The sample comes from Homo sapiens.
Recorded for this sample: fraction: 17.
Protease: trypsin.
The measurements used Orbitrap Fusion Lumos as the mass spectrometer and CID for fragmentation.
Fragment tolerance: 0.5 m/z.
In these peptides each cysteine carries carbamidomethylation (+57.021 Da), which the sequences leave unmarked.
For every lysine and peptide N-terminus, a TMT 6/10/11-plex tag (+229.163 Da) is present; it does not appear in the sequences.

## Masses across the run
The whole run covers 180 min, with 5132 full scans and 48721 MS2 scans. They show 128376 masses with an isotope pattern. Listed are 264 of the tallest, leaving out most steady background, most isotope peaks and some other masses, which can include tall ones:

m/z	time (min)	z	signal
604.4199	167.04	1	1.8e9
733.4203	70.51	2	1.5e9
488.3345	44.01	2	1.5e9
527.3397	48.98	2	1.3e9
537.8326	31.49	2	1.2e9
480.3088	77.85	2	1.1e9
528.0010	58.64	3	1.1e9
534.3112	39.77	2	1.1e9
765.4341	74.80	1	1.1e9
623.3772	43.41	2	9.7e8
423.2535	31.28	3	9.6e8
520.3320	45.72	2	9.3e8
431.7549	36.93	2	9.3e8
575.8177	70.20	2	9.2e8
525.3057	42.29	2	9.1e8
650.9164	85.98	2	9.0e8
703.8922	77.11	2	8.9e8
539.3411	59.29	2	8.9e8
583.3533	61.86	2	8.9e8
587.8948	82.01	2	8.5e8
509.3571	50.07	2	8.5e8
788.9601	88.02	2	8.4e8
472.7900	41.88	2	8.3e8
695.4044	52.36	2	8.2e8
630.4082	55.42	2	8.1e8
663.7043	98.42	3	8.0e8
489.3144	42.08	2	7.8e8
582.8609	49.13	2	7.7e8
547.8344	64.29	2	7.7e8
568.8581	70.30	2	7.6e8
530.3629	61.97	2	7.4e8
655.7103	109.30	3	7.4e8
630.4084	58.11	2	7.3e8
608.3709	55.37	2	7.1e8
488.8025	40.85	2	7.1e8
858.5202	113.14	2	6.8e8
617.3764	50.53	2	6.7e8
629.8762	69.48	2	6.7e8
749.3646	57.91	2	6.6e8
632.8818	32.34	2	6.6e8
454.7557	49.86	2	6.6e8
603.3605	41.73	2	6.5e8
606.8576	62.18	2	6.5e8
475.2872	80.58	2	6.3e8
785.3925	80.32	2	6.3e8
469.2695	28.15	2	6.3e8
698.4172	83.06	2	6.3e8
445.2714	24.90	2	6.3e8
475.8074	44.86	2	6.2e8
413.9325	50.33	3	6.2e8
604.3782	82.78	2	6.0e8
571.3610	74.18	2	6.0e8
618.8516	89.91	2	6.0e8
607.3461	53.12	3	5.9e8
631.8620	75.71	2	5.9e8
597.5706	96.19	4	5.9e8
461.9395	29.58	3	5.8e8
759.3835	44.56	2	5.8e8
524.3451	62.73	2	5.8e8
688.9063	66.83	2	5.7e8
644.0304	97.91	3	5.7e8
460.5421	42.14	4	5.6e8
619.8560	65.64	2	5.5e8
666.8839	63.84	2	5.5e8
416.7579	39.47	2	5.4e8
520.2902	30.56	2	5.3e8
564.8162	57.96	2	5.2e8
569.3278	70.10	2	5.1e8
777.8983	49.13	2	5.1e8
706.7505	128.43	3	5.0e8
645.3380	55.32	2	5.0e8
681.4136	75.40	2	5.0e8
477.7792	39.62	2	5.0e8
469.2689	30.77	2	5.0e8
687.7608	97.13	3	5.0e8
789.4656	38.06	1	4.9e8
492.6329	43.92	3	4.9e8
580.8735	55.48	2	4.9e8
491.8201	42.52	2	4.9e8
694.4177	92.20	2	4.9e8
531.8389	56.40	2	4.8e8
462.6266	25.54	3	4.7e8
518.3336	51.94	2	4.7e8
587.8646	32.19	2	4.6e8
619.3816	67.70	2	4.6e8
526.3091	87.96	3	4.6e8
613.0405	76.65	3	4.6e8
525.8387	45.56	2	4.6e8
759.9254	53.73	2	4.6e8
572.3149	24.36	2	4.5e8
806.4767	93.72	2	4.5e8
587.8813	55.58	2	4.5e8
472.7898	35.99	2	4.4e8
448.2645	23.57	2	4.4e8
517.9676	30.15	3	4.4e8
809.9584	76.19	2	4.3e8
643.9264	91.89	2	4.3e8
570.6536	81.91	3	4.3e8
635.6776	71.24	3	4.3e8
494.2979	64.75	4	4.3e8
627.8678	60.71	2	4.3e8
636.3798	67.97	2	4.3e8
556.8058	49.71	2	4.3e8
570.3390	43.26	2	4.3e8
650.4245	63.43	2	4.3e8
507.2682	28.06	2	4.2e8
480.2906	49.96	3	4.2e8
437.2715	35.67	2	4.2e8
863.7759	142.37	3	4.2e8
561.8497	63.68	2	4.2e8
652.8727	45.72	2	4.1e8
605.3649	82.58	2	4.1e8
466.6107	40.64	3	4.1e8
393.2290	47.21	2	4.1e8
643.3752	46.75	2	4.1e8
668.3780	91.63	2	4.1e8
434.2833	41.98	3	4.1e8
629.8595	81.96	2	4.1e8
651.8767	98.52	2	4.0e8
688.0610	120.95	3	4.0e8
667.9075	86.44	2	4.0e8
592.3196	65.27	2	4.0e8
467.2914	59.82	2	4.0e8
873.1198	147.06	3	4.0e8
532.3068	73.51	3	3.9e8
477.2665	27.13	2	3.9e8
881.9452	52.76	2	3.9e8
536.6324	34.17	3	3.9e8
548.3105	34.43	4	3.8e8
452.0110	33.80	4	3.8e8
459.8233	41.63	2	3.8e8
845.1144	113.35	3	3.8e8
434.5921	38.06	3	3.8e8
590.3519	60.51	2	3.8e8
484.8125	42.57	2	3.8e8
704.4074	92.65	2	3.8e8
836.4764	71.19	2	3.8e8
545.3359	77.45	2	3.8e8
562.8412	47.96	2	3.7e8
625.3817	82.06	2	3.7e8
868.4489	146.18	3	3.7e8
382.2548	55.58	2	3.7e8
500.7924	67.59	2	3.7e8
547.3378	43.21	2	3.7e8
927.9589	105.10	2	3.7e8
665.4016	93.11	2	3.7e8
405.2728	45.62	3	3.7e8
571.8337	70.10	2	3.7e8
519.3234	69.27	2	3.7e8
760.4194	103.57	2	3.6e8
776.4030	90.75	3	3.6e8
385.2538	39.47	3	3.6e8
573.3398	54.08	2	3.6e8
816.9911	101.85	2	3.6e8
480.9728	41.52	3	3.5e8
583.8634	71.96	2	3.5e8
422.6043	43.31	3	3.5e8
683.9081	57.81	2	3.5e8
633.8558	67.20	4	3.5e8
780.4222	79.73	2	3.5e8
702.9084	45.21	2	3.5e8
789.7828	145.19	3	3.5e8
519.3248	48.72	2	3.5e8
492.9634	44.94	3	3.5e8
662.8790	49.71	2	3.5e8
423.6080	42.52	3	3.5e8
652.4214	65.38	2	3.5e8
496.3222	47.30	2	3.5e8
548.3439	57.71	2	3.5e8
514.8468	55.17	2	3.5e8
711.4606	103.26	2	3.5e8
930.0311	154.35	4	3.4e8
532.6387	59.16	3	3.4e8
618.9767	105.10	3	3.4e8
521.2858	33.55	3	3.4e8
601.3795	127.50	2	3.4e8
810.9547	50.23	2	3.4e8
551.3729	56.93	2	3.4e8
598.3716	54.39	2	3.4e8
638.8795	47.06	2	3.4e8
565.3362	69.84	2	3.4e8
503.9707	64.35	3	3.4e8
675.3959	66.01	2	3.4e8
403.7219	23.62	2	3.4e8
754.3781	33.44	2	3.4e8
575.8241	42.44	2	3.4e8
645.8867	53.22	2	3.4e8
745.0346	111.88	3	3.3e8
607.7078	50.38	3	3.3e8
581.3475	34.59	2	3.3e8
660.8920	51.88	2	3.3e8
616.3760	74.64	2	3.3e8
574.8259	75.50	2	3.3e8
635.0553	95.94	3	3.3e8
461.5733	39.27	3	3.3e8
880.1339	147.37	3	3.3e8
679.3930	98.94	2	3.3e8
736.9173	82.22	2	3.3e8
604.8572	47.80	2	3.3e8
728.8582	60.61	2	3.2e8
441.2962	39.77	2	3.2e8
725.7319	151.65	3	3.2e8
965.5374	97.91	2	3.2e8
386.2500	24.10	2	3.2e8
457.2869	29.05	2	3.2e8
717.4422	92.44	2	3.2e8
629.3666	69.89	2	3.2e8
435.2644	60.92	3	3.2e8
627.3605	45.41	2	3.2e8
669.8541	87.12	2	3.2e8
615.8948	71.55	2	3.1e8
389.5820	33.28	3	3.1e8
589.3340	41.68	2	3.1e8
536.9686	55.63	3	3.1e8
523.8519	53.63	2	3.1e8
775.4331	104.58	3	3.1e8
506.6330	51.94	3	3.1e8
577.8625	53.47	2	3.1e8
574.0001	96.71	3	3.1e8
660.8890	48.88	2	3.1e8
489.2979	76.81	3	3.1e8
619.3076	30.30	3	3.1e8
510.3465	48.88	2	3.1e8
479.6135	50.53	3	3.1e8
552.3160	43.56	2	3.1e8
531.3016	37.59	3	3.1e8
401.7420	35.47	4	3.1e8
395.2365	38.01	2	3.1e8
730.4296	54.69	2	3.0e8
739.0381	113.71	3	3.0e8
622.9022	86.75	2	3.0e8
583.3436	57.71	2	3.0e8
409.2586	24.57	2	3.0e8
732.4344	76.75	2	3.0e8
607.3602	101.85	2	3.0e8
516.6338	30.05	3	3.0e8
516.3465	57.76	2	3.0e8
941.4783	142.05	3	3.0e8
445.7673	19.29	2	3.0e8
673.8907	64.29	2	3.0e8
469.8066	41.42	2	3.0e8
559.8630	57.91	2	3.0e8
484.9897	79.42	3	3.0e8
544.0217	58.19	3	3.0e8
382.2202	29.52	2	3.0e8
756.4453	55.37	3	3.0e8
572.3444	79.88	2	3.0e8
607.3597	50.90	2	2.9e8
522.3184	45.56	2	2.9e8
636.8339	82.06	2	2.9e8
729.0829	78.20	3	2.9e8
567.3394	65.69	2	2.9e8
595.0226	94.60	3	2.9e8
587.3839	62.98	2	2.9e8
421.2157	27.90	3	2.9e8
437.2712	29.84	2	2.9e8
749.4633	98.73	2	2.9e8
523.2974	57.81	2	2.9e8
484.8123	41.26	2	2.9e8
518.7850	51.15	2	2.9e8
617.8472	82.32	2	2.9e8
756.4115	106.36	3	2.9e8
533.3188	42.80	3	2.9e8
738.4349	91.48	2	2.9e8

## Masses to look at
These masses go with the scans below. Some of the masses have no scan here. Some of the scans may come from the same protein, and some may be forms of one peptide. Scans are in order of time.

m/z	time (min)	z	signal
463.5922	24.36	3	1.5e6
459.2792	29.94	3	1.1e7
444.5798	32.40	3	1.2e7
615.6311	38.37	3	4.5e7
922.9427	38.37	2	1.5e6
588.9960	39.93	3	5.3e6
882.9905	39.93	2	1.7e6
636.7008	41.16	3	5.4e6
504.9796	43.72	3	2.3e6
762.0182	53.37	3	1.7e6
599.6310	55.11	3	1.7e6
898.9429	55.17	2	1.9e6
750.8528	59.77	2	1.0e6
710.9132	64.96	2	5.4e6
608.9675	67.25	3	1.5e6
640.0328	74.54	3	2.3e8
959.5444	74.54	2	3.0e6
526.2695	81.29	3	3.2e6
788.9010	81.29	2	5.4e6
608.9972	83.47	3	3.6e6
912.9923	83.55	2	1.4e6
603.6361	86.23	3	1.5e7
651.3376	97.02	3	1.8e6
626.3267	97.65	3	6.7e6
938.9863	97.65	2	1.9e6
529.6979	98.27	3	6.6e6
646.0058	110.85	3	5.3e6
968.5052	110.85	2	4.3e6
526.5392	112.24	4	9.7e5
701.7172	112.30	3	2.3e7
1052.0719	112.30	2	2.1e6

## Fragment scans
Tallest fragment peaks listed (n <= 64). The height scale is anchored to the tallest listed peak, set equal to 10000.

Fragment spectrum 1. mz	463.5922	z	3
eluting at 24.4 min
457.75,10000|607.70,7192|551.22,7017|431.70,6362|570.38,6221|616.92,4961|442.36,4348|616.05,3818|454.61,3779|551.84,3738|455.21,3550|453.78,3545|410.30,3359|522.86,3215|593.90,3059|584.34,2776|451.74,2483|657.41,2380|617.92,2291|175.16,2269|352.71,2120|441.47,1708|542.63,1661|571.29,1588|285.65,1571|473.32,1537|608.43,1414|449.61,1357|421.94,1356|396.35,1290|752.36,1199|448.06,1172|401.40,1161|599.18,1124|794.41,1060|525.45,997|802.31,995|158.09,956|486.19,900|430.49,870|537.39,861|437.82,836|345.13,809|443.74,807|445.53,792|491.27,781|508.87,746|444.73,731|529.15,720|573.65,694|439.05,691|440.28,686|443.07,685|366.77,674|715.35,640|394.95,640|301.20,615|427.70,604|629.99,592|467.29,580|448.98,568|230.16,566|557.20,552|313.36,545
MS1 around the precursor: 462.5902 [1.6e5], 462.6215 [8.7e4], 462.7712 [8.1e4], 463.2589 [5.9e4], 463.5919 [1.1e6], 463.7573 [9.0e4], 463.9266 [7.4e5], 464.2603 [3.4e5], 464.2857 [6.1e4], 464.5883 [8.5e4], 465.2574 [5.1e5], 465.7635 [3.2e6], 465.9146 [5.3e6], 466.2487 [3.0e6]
Labelled peaks:
175.16,y1 +R
345.13,y3 +GL
570.38,y5 +PQ
285.65,y5^2+
657.41,y6 +S
394.95,y7^2+ +M
301.20,b3^2+ +RSQ
366.77,b4^2+ +M
410.30,b5^2+ +S
522.86,b7^2+ +PQ
551.22,b8^2+ +G
607.70,b9^2+ +L
158.09,y1-NH3
584.34,b3-NH3
715.35,b4-NH3
401.40,b5-H2O^2+
455.21,y4-H2O or b2-H2O
473.32,y4 or b2
457.75,prec-H2O^3+
571.29,y5 iso1
Peptide matches:
  RSQMSPQGLR (confidence 99%)
From: Integrin beta-4 (ITGB4, P16144)

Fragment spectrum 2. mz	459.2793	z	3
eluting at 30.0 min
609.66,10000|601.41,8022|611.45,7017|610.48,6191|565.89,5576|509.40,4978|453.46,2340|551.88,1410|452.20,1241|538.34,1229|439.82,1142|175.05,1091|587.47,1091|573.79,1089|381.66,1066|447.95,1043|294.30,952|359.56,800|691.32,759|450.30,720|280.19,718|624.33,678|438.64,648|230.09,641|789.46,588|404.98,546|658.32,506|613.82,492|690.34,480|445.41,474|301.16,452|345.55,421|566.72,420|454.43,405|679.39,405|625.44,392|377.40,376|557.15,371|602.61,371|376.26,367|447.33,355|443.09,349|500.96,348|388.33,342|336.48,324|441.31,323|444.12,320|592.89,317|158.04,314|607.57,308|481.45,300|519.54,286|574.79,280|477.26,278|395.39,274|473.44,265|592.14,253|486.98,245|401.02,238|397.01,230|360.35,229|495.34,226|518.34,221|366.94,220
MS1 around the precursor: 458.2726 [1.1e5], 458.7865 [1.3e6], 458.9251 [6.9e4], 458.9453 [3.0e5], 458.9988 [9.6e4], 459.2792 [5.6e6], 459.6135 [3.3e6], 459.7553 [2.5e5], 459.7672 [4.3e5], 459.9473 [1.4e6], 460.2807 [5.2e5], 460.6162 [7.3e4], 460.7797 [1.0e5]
Labelled peaks:
175.05,y1 +R
658.32,y6
789.46,y7 +M
395.39,y7^2+
587.47,b1 +K
294.30,b1^2+
452.20,b4^2+ +MGQ
509.40,b5^2+ +N
565.89,b6^2+ +L
601.41,y5 or b7^2+
453.46,prec-H2O^3+
Peptide matches:
  KMGQNLAR (confidence 99%)
From: Integrin beta-4 (ITGB4, P16144)

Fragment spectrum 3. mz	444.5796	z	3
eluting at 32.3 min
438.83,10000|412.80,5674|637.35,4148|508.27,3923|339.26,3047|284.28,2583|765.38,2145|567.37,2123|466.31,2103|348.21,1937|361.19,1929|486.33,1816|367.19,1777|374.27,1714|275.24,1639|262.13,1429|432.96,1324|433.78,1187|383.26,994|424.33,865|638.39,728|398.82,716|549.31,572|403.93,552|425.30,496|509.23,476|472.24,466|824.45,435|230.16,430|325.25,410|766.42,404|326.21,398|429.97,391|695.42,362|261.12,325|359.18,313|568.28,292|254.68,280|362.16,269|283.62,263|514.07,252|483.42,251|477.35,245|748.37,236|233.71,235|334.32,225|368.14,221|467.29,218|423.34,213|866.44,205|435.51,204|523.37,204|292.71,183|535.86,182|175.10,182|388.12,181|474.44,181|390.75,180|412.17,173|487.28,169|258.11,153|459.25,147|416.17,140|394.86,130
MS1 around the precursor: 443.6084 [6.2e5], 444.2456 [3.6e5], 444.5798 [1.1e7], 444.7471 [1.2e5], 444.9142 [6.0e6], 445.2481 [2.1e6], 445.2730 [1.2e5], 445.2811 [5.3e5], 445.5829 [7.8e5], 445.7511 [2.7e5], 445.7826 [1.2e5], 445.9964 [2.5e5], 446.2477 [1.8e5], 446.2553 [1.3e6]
Labelled peaks:
175.10,y1 +R
262.13,y2 +S
361.19,y3 +V
508.27,y4 +F
254.68,y4^2+
637.35,y5 +E
765.38,y6 +Q
383.26,y6^2+
866.44,y7 +T
483.42,y8^2+ +V
367.19,b1 +H
466.31,b2 +V
233.71,b2^2+
567.37,b3 +T
284.28,b3^2+
695.42,b4 +Q
348.21,b4^2+
824.45,b5 +E
412.80,b5^2+
486.33,b6^2+ +F
748.37,y6-NH3
374.27,y6-H2O^2+
549.31,b3-H2O
339.26,a1
438.83,prec-H2O^3+
362.16,y3 iso1
368.14,b1 iso1
467.29,b2 iso1
509.23,y4 iso1
568.28,b3 iso1
638.39,y5 iso1
766.42,y6 iso1
Peptide matches:
  HVTQEFVSR (confidence 99%)
From: Integrin beta-4 (ITGB4, P16144)

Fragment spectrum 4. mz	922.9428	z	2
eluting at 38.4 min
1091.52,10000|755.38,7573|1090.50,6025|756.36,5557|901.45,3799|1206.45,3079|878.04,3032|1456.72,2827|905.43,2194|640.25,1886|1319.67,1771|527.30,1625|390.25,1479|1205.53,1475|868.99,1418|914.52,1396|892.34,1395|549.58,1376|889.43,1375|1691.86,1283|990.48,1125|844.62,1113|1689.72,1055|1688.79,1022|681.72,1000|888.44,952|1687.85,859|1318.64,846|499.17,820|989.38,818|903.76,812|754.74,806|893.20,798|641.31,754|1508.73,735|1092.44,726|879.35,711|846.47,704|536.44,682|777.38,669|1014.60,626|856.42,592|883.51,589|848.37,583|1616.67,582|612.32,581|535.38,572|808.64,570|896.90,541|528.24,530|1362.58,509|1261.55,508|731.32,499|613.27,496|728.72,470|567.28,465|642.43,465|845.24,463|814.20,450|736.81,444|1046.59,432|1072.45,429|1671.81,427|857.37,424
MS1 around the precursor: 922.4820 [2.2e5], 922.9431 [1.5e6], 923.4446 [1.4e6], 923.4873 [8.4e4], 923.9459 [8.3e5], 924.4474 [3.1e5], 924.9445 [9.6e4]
Labelled peaks:
567.28,y4
888.44,y7 +GTY
989.38,y8 +T
1090.50,y9 +T
1205.53,y10 +D
1318.64,y11 +L
390.25,b1 +C
527.30,b2 +H
640.25,b3 +L
755.38,b4 +D
856.42,b5 +T
1014.60,b7 +TG
1072.45,y9-H2O
1261.55,b9-NH3
1362.58,b10-NH3
499.17,a2
612.32,a3
528.24,b2 iso1
641.31,b3 iso1
Peptide matches:
  CHLDTTGTYTQYR (confidence 99%)
From: Integrin beta-4 (ITGB4, P16144)

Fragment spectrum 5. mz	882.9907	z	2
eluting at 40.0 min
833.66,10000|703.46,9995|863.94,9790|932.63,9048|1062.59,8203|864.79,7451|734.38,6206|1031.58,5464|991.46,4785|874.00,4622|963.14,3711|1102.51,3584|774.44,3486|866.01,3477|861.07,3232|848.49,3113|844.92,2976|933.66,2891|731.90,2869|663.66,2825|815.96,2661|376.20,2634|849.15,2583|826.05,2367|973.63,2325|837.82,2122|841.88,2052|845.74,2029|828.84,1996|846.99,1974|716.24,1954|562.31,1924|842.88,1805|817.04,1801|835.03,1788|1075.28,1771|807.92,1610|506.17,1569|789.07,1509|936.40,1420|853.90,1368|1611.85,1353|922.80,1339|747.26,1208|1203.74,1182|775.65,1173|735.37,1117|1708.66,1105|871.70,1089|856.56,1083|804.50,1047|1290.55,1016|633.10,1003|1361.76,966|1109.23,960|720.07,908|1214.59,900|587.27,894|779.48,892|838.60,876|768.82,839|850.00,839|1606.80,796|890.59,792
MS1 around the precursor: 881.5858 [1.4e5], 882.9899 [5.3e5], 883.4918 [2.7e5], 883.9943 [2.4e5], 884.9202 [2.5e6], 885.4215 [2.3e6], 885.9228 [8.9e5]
Labelled peaks:
703.46,y4
774.44,y5 +A
932.63,y7 +SA
1031.58,y8 +V
1102.51,y9 +A
1203.74,y10 +T
1290.55,y11 +S
1361.76,y12 +A
562.31,b4
734.38,b6 +TA
833.66,b7 +V
991.46,b9 +SA
1062.59,b10 +A
973.63,b9-H2O
376.20,y1 or a2
874.00,prec-H2O^2+
735.37,b6 iso1
933.66,y7 iso1
Peptide matches:
  SSASTAVSAAPTEK (confidence 99%)
From: Glucocorticoid receptor (NR3C1, P04150)

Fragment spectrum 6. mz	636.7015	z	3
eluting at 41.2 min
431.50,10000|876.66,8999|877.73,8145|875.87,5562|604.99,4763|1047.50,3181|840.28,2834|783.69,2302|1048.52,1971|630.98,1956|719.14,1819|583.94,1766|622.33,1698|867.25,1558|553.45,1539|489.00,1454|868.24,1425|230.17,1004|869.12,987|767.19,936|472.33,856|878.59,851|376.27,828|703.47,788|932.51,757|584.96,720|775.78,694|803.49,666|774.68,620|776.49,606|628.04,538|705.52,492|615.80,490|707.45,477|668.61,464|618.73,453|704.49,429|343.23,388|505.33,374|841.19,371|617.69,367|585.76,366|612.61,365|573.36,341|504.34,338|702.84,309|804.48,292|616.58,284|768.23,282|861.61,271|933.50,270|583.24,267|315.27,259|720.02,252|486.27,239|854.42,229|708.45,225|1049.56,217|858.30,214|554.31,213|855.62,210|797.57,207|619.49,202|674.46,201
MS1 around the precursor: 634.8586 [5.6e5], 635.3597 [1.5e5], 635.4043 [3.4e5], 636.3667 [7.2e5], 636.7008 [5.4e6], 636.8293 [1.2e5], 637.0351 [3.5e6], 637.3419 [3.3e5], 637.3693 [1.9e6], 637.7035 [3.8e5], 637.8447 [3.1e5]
Labelled peaks:
376.27,y1 +K
504.34,y2 +Q
861.61,y3 +K
431.50,y3^2+
489.00,y4^2+ +D
553.45,y5^2+ +E
668.61,y7^2+ +TE
719.14,y8^2+ +T
783.69,y9^2+ +E
343.23,b1 +L
472.33,b2 +E
573.36,b3 +T
674.46,b4 +T
803.49,b5 +E
932.51,b6 +E
1047.50,b7 +D
702.84,b8^2+ +K
767.19,b9^2+ +Q
315.27,a1
630.98,prec-H2O^3+
804.48,b5 iso1
933.50,b6 iso1
1048.52,b7 iso1
Peptide matches:
  LETTEEDKQK (confidence 99%)
From: tRNA methyltransferase 10 homolog C (TRMT10C, Q7L0Y3)

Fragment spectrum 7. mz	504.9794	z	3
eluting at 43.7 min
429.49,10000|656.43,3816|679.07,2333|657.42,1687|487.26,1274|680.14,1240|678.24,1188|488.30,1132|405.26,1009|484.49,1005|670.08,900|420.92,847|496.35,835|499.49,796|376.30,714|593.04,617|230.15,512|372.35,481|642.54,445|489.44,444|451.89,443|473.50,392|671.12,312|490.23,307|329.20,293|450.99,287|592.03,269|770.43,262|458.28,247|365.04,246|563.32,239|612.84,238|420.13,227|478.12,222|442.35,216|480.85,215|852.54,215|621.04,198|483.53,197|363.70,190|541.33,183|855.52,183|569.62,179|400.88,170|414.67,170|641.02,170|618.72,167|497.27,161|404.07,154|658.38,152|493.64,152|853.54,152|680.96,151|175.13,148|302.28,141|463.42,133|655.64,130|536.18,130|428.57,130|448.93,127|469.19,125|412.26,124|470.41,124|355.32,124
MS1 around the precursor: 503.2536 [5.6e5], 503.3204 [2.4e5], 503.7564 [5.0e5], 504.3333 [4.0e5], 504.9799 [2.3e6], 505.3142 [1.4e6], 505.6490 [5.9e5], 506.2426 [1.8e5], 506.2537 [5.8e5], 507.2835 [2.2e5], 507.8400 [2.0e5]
Labelled peaks:
372.35,y4^2+
429.49,y5^2+ +N
487.26,y6^2+ +D
593.04,y8^2+ +LV
329.20,b1 +V
442.35,b2 +L
656.43,b4 +VD
770.43,b5 +N
612.84,b7^2+ +PK
670.08,b8^2+ +N
657.42,b4 iso1
Peptide matches:
  VLVDNPKNR (confidence 99%)
From: Integrin beta-4 (ITGB4, P16144)

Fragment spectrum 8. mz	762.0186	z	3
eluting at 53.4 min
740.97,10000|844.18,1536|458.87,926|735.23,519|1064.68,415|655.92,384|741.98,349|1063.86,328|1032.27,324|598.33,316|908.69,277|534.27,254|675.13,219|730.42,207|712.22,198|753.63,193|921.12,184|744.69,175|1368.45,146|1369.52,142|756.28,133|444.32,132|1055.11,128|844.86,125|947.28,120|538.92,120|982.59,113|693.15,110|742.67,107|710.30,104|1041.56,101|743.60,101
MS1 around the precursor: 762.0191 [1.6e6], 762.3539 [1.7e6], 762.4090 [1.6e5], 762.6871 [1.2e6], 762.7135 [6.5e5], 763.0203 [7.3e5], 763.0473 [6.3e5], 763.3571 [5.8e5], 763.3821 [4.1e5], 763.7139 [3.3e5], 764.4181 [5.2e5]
Labelled peaks:
598.33,y4
458.87,b4^2+
655.92,b7^2+ +CAY
844.18,b10^2+ +CTD
908.69,b11^2+ +E
Peptide matches:
  VDKDCAYCTDEM(+15.99)FR (confidence 99%)
From: Integrin beta-4 (ITGB4, P16144)

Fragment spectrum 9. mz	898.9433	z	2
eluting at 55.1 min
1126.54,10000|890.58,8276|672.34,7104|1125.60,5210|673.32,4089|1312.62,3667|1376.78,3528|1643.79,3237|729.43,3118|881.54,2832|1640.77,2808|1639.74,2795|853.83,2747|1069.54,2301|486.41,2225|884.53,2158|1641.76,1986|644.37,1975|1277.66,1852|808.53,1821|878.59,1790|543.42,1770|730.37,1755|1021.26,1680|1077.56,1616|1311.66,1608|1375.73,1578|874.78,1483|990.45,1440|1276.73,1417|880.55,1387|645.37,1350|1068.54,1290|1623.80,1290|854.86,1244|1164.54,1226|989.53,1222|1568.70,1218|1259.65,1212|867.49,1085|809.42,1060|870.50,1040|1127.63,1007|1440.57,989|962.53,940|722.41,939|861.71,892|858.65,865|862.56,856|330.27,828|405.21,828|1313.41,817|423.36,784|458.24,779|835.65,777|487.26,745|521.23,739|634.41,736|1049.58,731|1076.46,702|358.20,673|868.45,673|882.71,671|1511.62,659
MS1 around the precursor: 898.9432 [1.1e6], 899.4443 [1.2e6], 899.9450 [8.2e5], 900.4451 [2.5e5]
Labelled peaks:
521.23,y4
634.41,y5 +L
1068.54,y9
1125.60,y10 +G
1311.66,y12 +GE
358.20,b2 +GA
486.41,b3 +Q
543.42,b4 +G
672.34,b5 +E
729.43,b6 +G
989.53,b8 +PY
1076.46,b9 +S
1276.73,b11 +SL
1375.73,b12 +V
405.21,y3-NH3
1259.65,b11-NH3
330.27,a2
458.24,a3
644.37,a5
808.53,y7 or b7-H2O
487.26,b3 iso1
673.32,b5 iso1
730.37,b6 iso1
Peptide matches:
  GAQGEGPYSSLVSCR (confidence 99%)
From: Integrin beta-4 (ITGB4, P16144)

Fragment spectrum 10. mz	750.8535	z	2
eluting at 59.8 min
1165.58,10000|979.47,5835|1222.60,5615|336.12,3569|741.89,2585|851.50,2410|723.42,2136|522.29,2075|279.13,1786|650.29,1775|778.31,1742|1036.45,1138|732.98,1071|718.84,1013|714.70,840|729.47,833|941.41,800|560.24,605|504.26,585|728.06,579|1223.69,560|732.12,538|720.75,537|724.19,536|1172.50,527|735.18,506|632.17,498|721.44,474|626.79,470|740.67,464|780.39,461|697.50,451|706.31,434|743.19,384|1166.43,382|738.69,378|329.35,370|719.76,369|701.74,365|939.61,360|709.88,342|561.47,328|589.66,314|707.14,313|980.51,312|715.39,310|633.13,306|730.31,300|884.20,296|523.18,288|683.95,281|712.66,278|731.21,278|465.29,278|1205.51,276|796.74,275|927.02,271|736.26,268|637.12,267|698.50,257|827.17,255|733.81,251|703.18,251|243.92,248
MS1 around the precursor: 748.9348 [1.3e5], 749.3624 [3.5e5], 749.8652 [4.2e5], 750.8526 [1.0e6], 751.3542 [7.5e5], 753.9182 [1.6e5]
Labelled peaks:
279.13,y2 +PY
336.12,y3 +G
465.29,y4 +E
522.29,y5 +G
650.29,y6 +Q
721.44,y7 +A
778.31,y8 +G
941.41,y9 +Y
1172.50,y11 +CA
329.35,b1 +V
560.24,b3 +CA
723.42,b4 +Y
780.39,b5 +G
851.50,b6 +A
979.47,b7 +Q
1036.45,b8 +G
1165.58,b9 +E
1222.60,b10 +G
504.26,y5-H2O
1205.51,b10-NH3
741.89,prec-H2O^2+
523.18,y5 iso1
980.51,b7 iso1
1166.43,b9 iso1
1223.69,b10 iso1
Peptide matches:
  VCAYGAQGEGPY (confidence 99%)
From: Integrin beta-4 (ITGB4, P16144)

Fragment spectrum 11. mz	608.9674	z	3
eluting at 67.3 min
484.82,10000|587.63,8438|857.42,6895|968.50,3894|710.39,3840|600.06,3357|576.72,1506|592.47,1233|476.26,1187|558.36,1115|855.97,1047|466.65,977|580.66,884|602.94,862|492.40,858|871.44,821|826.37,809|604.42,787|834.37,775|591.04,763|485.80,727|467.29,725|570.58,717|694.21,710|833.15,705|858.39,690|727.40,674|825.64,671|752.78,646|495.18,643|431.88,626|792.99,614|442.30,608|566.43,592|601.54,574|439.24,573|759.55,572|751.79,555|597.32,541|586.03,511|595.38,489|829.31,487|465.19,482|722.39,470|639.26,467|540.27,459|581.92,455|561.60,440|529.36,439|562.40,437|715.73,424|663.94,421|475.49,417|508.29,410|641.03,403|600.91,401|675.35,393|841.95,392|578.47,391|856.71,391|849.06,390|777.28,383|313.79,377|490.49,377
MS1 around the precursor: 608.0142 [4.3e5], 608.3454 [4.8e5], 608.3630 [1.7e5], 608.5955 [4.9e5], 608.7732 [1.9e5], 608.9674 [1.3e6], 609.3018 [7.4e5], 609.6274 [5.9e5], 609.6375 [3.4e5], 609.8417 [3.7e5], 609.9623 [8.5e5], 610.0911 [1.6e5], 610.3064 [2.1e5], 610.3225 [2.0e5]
Labelled peaks:
727.40,y6
871.44,y8 +GS
968.50,y9 +P
484.82,y9^2+
558.36,y10^2+ +F
492.40,b2 +M(+15.99)D
639.26,b3 +F
710.39,b4 +A
857.42,b5 +F
600.06,b9^2+
826.37,b13^2+
602.94,prec-H2O^3+
858.39,b5 iso1
Peptide matches:
  M(+15.99)DFAFPGSTNSLHR (confidence 99%)
From: Integrin beta-4 (ITGB4, P16144)

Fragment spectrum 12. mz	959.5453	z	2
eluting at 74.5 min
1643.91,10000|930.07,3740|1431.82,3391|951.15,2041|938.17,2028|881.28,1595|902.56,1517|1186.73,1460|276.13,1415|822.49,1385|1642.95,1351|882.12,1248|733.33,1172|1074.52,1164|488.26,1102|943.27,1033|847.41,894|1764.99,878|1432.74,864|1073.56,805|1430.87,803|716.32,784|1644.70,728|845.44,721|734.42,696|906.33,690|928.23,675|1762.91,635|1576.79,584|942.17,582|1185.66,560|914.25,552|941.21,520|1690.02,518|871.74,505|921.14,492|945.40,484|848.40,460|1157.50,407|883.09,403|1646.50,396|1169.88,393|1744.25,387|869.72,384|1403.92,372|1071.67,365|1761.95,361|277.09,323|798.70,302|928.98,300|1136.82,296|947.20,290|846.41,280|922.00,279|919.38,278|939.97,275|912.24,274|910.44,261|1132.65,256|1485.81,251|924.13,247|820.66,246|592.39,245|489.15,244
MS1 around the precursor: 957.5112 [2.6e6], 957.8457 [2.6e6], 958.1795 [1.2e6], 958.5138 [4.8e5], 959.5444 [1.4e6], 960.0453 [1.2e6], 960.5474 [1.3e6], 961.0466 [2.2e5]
Labelled peaks:
276.13,y2 +TR
488.26,y4 +PD
845.44,y5 +K
1071.67,y7 +LL
1185.66,y8 +N
733.33,b4
847.41,b5 +N
1073.56,b7 +LL
1430.87,b8 +K
1642.95,b10 +PD
489.15,y4 iso1
734.42,b4 iso1
846.41,y5 iso1
848.40,b5 iso1
Peptide matches:
  LCTENLLKPDTR (confidence 99%)
From: Integrin beta-4 (ITGB4, P16144)

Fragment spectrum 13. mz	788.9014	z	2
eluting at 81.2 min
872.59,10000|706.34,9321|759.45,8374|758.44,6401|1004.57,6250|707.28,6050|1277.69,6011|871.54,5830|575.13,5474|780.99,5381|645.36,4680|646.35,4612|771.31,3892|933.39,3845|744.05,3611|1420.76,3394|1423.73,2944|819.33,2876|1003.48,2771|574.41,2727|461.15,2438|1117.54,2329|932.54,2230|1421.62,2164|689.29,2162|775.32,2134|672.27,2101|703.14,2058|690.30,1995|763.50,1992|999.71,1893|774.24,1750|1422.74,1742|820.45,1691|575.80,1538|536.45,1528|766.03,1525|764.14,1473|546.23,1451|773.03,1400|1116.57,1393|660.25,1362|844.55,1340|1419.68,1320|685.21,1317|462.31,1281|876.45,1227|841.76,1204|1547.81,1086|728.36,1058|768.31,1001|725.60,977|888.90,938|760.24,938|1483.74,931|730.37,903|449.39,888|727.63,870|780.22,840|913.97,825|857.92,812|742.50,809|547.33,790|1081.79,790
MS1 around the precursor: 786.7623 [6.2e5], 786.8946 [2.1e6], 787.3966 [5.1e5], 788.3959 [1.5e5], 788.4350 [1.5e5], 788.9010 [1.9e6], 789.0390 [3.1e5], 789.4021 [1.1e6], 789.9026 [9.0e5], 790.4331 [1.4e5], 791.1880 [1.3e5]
Labelled peaks:
706.34,y5
819.33,y6 +L
932.54,y7 +L
1003.48,y8 +A
1116.57,y9 +L
461.15,b2 +AC
574.41,b3 +L
645.36,b4 +A
758.44,b5 +L
871.54,b6 +L
689.29,y5-NH3
546.23,a3
820.45,y6 iso1
Peptide matches:
  ACLALLPCCNR (confidence 99%)
From: Integrin beta-4 (ITGB4, P16144)

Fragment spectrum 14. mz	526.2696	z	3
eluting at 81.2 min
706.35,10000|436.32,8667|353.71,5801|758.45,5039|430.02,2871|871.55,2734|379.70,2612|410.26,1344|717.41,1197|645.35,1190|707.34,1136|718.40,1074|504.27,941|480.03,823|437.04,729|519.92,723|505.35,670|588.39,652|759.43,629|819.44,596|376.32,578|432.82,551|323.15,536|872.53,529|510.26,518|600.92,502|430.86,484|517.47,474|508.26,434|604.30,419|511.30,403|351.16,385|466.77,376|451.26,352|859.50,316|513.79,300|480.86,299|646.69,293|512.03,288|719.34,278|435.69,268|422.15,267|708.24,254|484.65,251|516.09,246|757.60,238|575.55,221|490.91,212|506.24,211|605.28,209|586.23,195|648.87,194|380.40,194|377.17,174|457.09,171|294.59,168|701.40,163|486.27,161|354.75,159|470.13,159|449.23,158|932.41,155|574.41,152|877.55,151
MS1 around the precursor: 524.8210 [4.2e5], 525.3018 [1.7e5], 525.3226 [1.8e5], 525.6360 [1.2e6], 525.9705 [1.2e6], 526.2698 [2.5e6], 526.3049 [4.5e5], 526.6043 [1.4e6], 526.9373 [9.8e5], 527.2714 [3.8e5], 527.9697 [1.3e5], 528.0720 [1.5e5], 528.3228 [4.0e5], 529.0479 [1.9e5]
The same neutral mass as scan 13, at another charge and at about the same time. Recurring here: that scan's b4, b5, b6, y5 and y6.
Labelled peaks:
706.35,y5
353.71,y5^2+
819.44,y6 +L
410.26,y6^2+
466.77,y7^2+ +L
645.35,b4
758.45,b5 +L
379.70,b5^2+
871.55,b6 +L
436.32,b6^2+
707.34,y5 iso1
759.43,b5 iso1
872.53,b6 iso1
Peptide matches:
  ACLALLPCCNR (confidence 99%)
From: Integrin beta-4 (ITGB4, P16144)

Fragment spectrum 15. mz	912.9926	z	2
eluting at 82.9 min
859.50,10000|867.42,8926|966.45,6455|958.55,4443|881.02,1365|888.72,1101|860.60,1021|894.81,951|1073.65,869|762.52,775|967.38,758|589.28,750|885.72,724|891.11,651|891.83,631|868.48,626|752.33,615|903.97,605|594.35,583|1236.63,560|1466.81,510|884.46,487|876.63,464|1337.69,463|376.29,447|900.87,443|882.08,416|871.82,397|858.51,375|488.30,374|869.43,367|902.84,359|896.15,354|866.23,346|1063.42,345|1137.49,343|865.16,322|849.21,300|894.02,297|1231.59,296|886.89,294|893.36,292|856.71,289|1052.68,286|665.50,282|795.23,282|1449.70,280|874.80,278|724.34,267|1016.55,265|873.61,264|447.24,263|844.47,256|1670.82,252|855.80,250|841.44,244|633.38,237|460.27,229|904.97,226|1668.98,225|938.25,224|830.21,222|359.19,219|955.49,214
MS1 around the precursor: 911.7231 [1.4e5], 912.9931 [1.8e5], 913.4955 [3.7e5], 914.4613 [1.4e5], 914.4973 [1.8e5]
Labelled peaks:
376.29,y1 +K
447.24,y2 +A
594.35,y3 +F
665.50,y4 +A
762.52,y5 +P
859.50,y6 +P
958.55,y7 +V
1073.65,y8 +D
1236.63,y9 +Y
1337.69,y10 +T
1466.81,y11 +E
488.30,b2 +EE
589.28,b3 +T
752.33,b4 +Y
867.42,b5 +D
966.45,b6 +V
1063.42,b7 +P
1231.59,b9 +PA
460.27,a2
724.34,a4
903.97,prec-H2O^2+
860.60,y6 iso1
868.48,b5 iso1
967.38,b6 iso1
Peptide matches:
  EETYDVPPAFAK (confidence 99%)
From: Breast cancer anti-estrogen resistance protein 1 (BCAR1, P56945)

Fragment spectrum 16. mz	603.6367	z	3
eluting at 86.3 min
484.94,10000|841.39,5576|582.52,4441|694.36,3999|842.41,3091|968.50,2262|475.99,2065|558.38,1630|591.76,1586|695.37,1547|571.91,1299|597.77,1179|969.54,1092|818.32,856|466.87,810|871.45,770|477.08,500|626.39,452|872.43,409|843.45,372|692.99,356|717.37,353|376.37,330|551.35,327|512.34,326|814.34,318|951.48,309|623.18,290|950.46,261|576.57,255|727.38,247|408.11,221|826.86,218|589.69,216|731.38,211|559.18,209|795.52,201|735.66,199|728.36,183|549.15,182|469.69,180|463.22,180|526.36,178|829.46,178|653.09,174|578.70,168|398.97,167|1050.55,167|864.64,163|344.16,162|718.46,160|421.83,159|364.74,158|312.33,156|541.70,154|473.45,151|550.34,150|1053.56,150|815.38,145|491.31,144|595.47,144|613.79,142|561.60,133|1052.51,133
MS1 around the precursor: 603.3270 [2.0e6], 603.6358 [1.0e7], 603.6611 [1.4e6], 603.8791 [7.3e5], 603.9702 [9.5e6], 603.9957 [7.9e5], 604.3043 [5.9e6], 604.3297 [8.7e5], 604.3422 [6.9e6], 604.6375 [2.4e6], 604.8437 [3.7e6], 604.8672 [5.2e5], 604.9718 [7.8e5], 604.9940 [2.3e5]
Compared with scan 11, this peptide measures about 15.99 Da lighter. Recurring here: that scan's y6, y8, y9, y9^2+ and y10^2+. Moved by the same mass, divided by the ion's charge: that scan's b3 to 623.18, b4 to 694.36, b5 to 841.39, b13^2+ to 818.32.
Labelled peaks:
512.34,y4
626.39,y5 +N
727.38,y6 +T
814.34,y7 +S
871.45,y8 +G
968.50,y9 +P
484.94,y9^2+
558.38,y10^2+ +F
623.18,b3 +MDF
694.36,b4 +A
841.39,b5 +F
692.99,b11^2+
818.32,b13^2+ +LH
950.46,y9-H2O
951.48,y9-NH3
475.99,y9-H2O^2+
597.77,prec-H2O^3+
695.37,b4 iso1
815.38,y7 iso1
842.41,b5 iso1
872.43,y8 iso1
969.54,y9 iso1
Peptide matches:
  MDFAFPGSTNSLHR (confidence 99%)
From: Integrin beta-4 (ITGB4, P16144)

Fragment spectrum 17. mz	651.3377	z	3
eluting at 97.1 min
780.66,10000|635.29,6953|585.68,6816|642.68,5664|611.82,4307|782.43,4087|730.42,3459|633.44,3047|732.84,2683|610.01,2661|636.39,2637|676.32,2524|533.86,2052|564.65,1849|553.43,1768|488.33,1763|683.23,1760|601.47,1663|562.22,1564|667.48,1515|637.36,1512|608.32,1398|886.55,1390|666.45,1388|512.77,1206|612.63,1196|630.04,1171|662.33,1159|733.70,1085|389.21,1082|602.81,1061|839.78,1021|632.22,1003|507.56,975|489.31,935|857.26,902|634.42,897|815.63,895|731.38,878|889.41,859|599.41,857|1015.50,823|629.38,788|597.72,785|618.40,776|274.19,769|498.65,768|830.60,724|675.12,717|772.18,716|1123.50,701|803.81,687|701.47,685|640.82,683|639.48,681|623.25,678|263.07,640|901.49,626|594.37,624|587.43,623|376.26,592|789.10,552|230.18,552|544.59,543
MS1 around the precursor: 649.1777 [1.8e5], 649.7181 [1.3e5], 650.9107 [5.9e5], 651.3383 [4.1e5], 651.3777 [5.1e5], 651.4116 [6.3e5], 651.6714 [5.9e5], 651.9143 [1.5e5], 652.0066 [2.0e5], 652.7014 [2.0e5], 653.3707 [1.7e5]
Labelled peaks:
274.19,y2 +VR
389.21,y3 +D
488.33,y4 +V
601.47,y5 +L
730.42,y6 +E
886.55,y8 +GV
1015.50,y9 +E
662.33,b4
533.86,b7^2+ +FQE
1123.50,b8 +G
562.22,b8^2+
611.82,b9^2+ +V
676.32,b10^2+ +E
732.84,b11^2+ +L
782.43,b12^2+ +V
889.41,b14^2+ +DV
701.47,y12-H2O^2+
553.43,b8-H2O^2+
602.81,b9-H2O^2+
667.48,b10-H2O^2+
731.38,y6 iso1
Peptide matches:
  GM(+15.99)VEFQEGVELVDVR (confidence 90%)
From: Integrin beta-4 (ITGB4, P16144)

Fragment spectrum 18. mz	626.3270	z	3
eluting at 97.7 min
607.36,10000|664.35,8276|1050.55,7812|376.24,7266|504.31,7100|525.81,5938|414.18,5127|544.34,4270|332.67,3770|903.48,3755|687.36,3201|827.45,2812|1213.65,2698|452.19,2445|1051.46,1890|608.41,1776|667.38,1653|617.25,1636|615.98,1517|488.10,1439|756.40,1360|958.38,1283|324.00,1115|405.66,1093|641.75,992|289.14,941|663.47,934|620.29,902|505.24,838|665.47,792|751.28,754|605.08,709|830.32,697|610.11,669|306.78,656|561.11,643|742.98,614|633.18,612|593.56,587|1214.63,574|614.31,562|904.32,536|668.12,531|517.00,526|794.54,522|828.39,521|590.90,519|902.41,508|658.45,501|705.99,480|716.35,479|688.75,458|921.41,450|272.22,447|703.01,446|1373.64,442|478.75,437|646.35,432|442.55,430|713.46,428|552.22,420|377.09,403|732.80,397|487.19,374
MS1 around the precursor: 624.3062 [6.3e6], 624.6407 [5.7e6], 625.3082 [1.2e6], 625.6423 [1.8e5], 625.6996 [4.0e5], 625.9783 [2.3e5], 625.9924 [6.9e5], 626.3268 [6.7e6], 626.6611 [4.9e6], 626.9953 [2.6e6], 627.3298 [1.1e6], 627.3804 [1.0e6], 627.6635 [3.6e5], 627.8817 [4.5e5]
Labelled peaks:
376.24,y1 +K
504.31,y2 +Q
664.35,y3 +C
332.67,y3^2+
827.45,y4 +Y
414.18,y4^2+
488.10,y5^2+ +F
667.38,y8^2+ +PDF
544.34,b3 +TNV
756.40,b5 +PD
903.48,b6 +F
452.19,b6^2+
1050.55,b7 +F
525.81,b7^2+
1213.65,b8 +Y
607.36,b8^2+
1373.64,b9 +C
687.36,b9^2+
751.28,b10^2+ +Q
646.35,y3-H2O
658.45,y8-H2O^2+
620.29,prec-H2O^3+
377.09,y1 iso1
505.24,y2 iso1
665.47,y3 iso1
828.39,y4 iso1
904.32,b6 iso1
1051.46,b7 iso1
1214.63,b8 iso1
Peptide matches:
  TNVPDFFYCQK (confidence 99%)
From: PHD finger protein 23 (PHF23, Q9BUL5)

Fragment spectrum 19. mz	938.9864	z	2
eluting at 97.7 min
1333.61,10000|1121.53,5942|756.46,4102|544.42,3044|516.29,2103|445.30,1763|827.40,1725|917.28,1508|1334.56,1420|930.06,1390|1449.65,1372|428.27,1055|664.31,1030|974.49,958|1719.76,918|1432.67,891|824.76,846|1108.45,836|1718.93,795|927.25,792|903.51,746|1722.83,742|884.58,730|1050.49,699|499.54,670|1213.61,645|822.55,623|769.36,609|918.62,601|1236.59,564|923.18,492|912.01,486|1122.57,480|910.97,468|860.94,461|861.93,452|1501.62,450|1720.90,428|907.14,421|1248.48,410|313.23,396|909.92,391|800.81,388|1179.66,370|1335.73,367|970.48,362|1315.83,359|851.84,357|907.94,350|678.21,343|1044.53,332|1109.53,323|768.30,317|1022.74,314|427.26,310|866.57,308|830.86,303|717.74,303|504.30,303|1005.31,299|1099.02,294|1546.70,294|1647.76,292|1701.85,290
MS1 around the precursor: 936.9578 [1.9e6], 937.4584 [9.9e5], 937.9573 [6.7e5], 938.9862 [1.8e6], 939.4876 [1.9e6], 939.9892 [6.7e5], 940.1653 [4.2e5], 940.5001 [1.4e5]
Same neutral mass as scan 18, in a different charge state and at about the same time. Shared peaks include that scan's b3, b5, b6, b7, b8, y2, y3 and y4.
Labelled peaks:
504.30,y2 +QK
664.31,y3 +C
827.40,y4 +Y
974.49,y5 +F
1121.53,y6 +F
1236.59,y7 +D
1333.61,y8 +P
1432.67,y9 +V
1546.70,y10 +N
445.30,b2 +TN
544.42,b3 +V
756.46,b5 +PD
903.51,b6 +F
1050.49,b7 +F
1213.61,b8 +Y
1501.62,b10 +CQ
427.26,b2-H2O
428.27,b2-NH3
516.29,a3
930.06,prec-H2O^2+
1122.57,y6 iso1
1334.56,y8 iso1
Peptide matches:
  TNVPDFFYCQK (confidence 99%)
From: PHD finger protein 23 (PHF23, Q9BUL5)

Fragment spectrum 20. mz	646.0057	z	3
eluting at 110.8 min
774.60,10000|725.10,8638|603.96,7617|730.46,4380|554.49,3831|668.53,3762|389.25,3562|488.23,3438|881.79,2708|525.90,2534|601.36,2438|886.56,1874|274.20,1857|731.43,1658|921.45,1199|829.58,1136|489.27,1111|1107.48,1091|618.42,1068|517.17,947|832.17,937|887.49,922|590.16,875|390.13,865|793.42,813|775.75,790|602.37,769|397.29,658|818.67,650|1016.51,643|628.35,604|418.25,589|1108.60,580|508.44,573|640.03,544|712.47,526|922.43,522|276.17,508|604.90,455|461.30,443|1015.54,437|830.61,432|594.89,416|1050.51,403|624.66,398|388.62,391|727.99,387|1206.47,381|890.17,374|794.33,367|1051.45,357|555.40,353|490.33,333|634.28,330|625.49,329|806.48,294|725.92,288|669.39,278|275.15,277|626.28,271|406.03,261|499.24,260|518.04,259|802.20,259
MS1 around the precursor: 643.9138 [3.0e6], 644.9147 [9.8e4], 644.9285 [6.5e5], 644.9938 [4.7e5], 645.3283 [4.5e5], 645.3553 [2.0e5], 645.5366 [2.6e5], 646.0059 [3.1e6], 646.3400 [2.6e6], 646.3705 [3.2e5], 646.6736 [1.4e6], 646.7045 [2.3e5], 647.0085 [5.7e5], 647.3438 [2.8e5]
Compared with scan 17, this peptide measures about 16.00 Da lighter. Shared peaks include scan 17's y2, y3, y4, y5, y6, y8 and y9. Shifted by that mass, divided by the ion's charge: that scan's b7^2+ to 525.90, b8 to 1107.48, b8^2+ to 554.49, b9^2+ to 603.96, b10^2+ to 668.53.
Labelled peaks:
274.20,y2 +VR
389.25,y3 +D
488.23,y4 +V
601.36,y5 +L
730.46,y6 +E
829.58,y7 +V
886.56,y8 +G
1015.54,y9 +E
508.44,y9^2+
418.25,b2 +GM
793.42,b5 +VEF
921.45,b6 +Q
1050.51,b7 +E
525.90,b7^2+
1107.48,b8 +G
554.49,b8^2+
1206.47,b9 +V
603.96,b9^2+
668.53,b10^2+ +E
725.10,b11^2+ +L
774.60,b12^2+ +V
832.17,b13^2+ +D
881.79,b14^2+ +V
712.47,y6-H2O
628.35,b4-H2O
594.89,b9-H2O^2+
618.42,a4
390.13,y3 iso1
602.37,y5 iso1
731.43,y6 iso1
794.33,b5 iso1
830.61,y7 iso1
887.49,y8 iso1
922.43,b6 iso1
1108.60,b8 iso1
Peptide matches:
  GMVEFQEGVELVDVR (confidence 99%)
From: Integrin beta-4 (ITGB4, P16144)

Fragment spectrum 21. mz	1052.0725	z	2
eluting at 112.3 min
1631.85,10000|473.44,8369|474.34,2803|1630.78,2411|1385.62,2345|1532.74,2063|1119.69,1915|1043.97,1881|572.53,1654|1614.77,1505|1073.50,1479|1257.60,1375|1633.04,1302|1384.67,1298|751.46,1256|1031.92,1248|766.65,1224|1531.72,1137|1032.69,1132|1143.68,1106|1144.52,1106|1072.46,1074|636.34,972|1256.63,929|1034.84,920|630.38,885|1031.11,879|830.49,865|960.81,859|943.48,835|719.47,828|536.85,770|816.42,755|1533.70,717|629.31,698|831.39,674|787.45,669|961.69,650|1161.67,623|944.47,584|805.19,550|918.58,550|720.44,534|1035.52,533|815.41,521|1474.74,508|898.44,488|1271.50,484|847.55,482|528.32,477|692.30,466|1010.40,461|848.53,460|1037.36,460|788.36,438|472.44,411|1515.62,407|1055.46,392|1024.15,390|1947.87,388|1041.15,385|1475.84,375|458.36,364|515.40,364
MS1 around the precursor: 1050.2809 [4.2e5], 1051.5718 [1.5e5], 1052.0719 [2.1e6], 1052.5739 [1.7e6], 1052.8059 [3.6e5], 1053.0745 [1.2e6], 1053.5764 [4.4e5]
Labelled peaks:
473.44,y2 +PK
572.53,y3 +V
719.47,y4 +F
847.55,y5 +Q
960.81,y6 +L
1474.74,y10
458.36,b2 +NN
515.40,b3 +G
629.31,b4 +N
815.41,b5 +W
943.48,b6 +Q
1072.46,b7 +E
1256.63,b9 +AL
1384.67,b10 +Q
1531.72,b11 +F
1630.78,b12 +V
830.49,y5-NH3
1055.46,b7-NH3
787.45,a5
1143.68,y8-NH3 or b8
474.34,y2 iso1
944.47,b6 iso1
961.69,y6 iso1
1475.84,y10 iso1
Peptide matches:
  NNGNWQEALQFVPK (confidence 99%)
From: tRNA methyltransferase 10 homolog C (TRMT10C, Q7L0Y3)

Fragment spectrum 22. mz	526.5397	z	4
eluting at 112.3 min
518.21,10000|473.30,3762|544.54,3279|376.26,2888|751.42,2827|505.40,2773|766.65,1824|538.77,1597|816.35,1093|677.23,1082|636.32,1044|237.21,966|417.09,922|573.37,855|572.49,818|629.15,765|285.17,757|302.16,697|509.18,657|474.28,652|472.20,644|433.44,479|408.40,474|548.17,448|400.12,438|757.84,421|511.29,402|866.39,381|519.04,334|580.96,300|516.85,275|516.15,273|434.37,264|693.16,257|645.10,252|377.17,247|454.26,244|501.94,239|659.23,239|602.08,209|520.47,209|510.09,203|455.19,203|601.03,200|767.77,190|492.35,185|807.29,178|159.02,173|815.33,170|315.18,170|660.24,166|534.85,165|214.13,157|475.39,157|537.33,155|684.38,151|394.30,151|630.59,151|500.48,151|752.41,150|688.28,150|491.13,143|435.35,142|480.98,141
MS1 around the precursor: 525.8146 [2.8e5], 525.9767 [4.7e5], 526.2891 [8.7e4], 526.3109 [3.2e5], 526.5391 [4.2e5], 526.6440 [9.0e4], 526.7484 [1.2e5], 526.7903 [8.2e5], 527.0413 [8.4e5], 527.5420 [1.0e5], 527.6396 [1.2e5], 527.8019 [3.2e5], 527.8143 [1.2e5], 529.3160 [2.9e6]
Labelled peaks:
376.26,y1 +K
473.30,y2 +P
237.21,y2^2+
580.96,y8^2+
645.10,y9^2+ +Q
766.65,b11^2+
816.35,b12^2+ +V
572.49,y3 or b8^2+
636.32,y9-NH3^2+ or y9-H2O^2+
377.17,y1 iso1
474.28,y2 iso1
Peptide matches:
  NNGNWQEALQFVPK (confidence 99%)
From: tRNA methyltransferase 10 homolog C (TRMT10C, Q7L0Y3)

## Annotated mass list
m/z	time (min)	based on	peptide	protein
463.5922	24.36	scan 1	RSQMSPQGLR	ITGB4
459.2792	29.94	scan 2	KMGQNLAR	ITGB4
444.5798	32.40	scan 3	HVTQEFVSR	ITGB4
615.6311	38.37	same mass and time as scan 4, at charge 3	CHLDTTGTYTQYR	ITGB4
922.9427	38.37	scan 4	CHLDTTGTYTQYR	ITGB4
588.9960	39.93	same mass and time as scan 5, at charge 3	SSASTAVSAAPTEK	NR3C1
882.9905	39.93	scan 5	SSASTAVSAAPTEK	NR3C1
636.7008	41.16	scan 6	LETTEEDKQK	TRMT10C
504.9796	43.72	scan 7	VLVDNPKNR	ITGB4
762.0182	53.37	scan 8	VDKDCAYCTDEM(+15.99)FR	ITGB4
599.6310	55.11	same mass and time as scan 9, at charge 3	GAQGEGPYSSLVSCR	ITGB4
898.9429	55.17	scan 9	GAQGEGPYSSLVSCR	ITGB4
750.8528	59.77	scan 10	VCAYGAQGEGPY	ITGB4
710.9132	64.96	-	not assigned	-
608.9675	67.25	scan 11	M(+15.99)DFAFPGSTNSLHR	ITGB4
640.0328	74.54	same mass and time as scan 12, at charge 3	LCTENLLKPDTR	ITGB4
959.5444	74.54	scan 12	LCTENLLKPDTR	ITGB4
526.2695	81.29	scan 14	ACLALLPCCNR	ITGB4
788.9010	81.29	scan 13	ACLALLPCCNR	ITGB4
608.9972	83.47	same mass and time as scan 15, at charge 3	EETYDVPPAFAK	BCAR1
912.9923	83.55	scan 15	EETYDVPPAFAK	BCAR1
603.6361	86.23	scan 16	MDFAFPGSTNSLHR	ITGB4
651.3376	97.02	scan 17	GM(+15.99)VEFQEGVELVDVR	ITGB4
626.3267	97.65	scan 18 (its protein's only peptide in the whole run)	TNVPDFFYCQK	PHF23 (rests on one peptide)
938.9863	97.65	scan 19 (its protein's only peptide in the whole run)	TNVPDFFYCQK	PHF23 (rests on one peptide)
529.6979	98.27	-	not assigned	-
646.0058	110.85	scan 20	GMVEFQEGVELVDVR	ITGB4
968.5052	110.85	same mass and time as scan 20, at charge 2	GMVEFQEGVELVDVR	ITGB4
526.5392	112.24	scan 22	NNGNWQEALQFVPK	TRMT10C
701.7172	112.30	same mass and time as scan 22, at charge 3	NNGNWQEALQFVPK	TRMT10C
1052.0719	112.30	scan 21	NNGNWQEALQFVPK	TRMT10C

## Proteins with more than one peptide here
- Scans 1, 2, 3, 4, 7, 8, 9, 10, 11, 12, 13, 14, 16, 17 and 20: 12 peptides of Integrin beta-4 (ITGB4, P16144). These scans cover residues 44-57, 98-107, 151-158, 288-300, 741-751, 827-838, 931-945, 1196-1214, 1273-1281, 1447-1460 and 1795-1803 of its 1822 residues.
- Scans 6, 21 and 22: 2 peptides of tRNA methyltransferase 10 homolog C (TRMT10C, Q7L0Y3). These scans cover residues 166-175 and 365-378 of its 403 residues.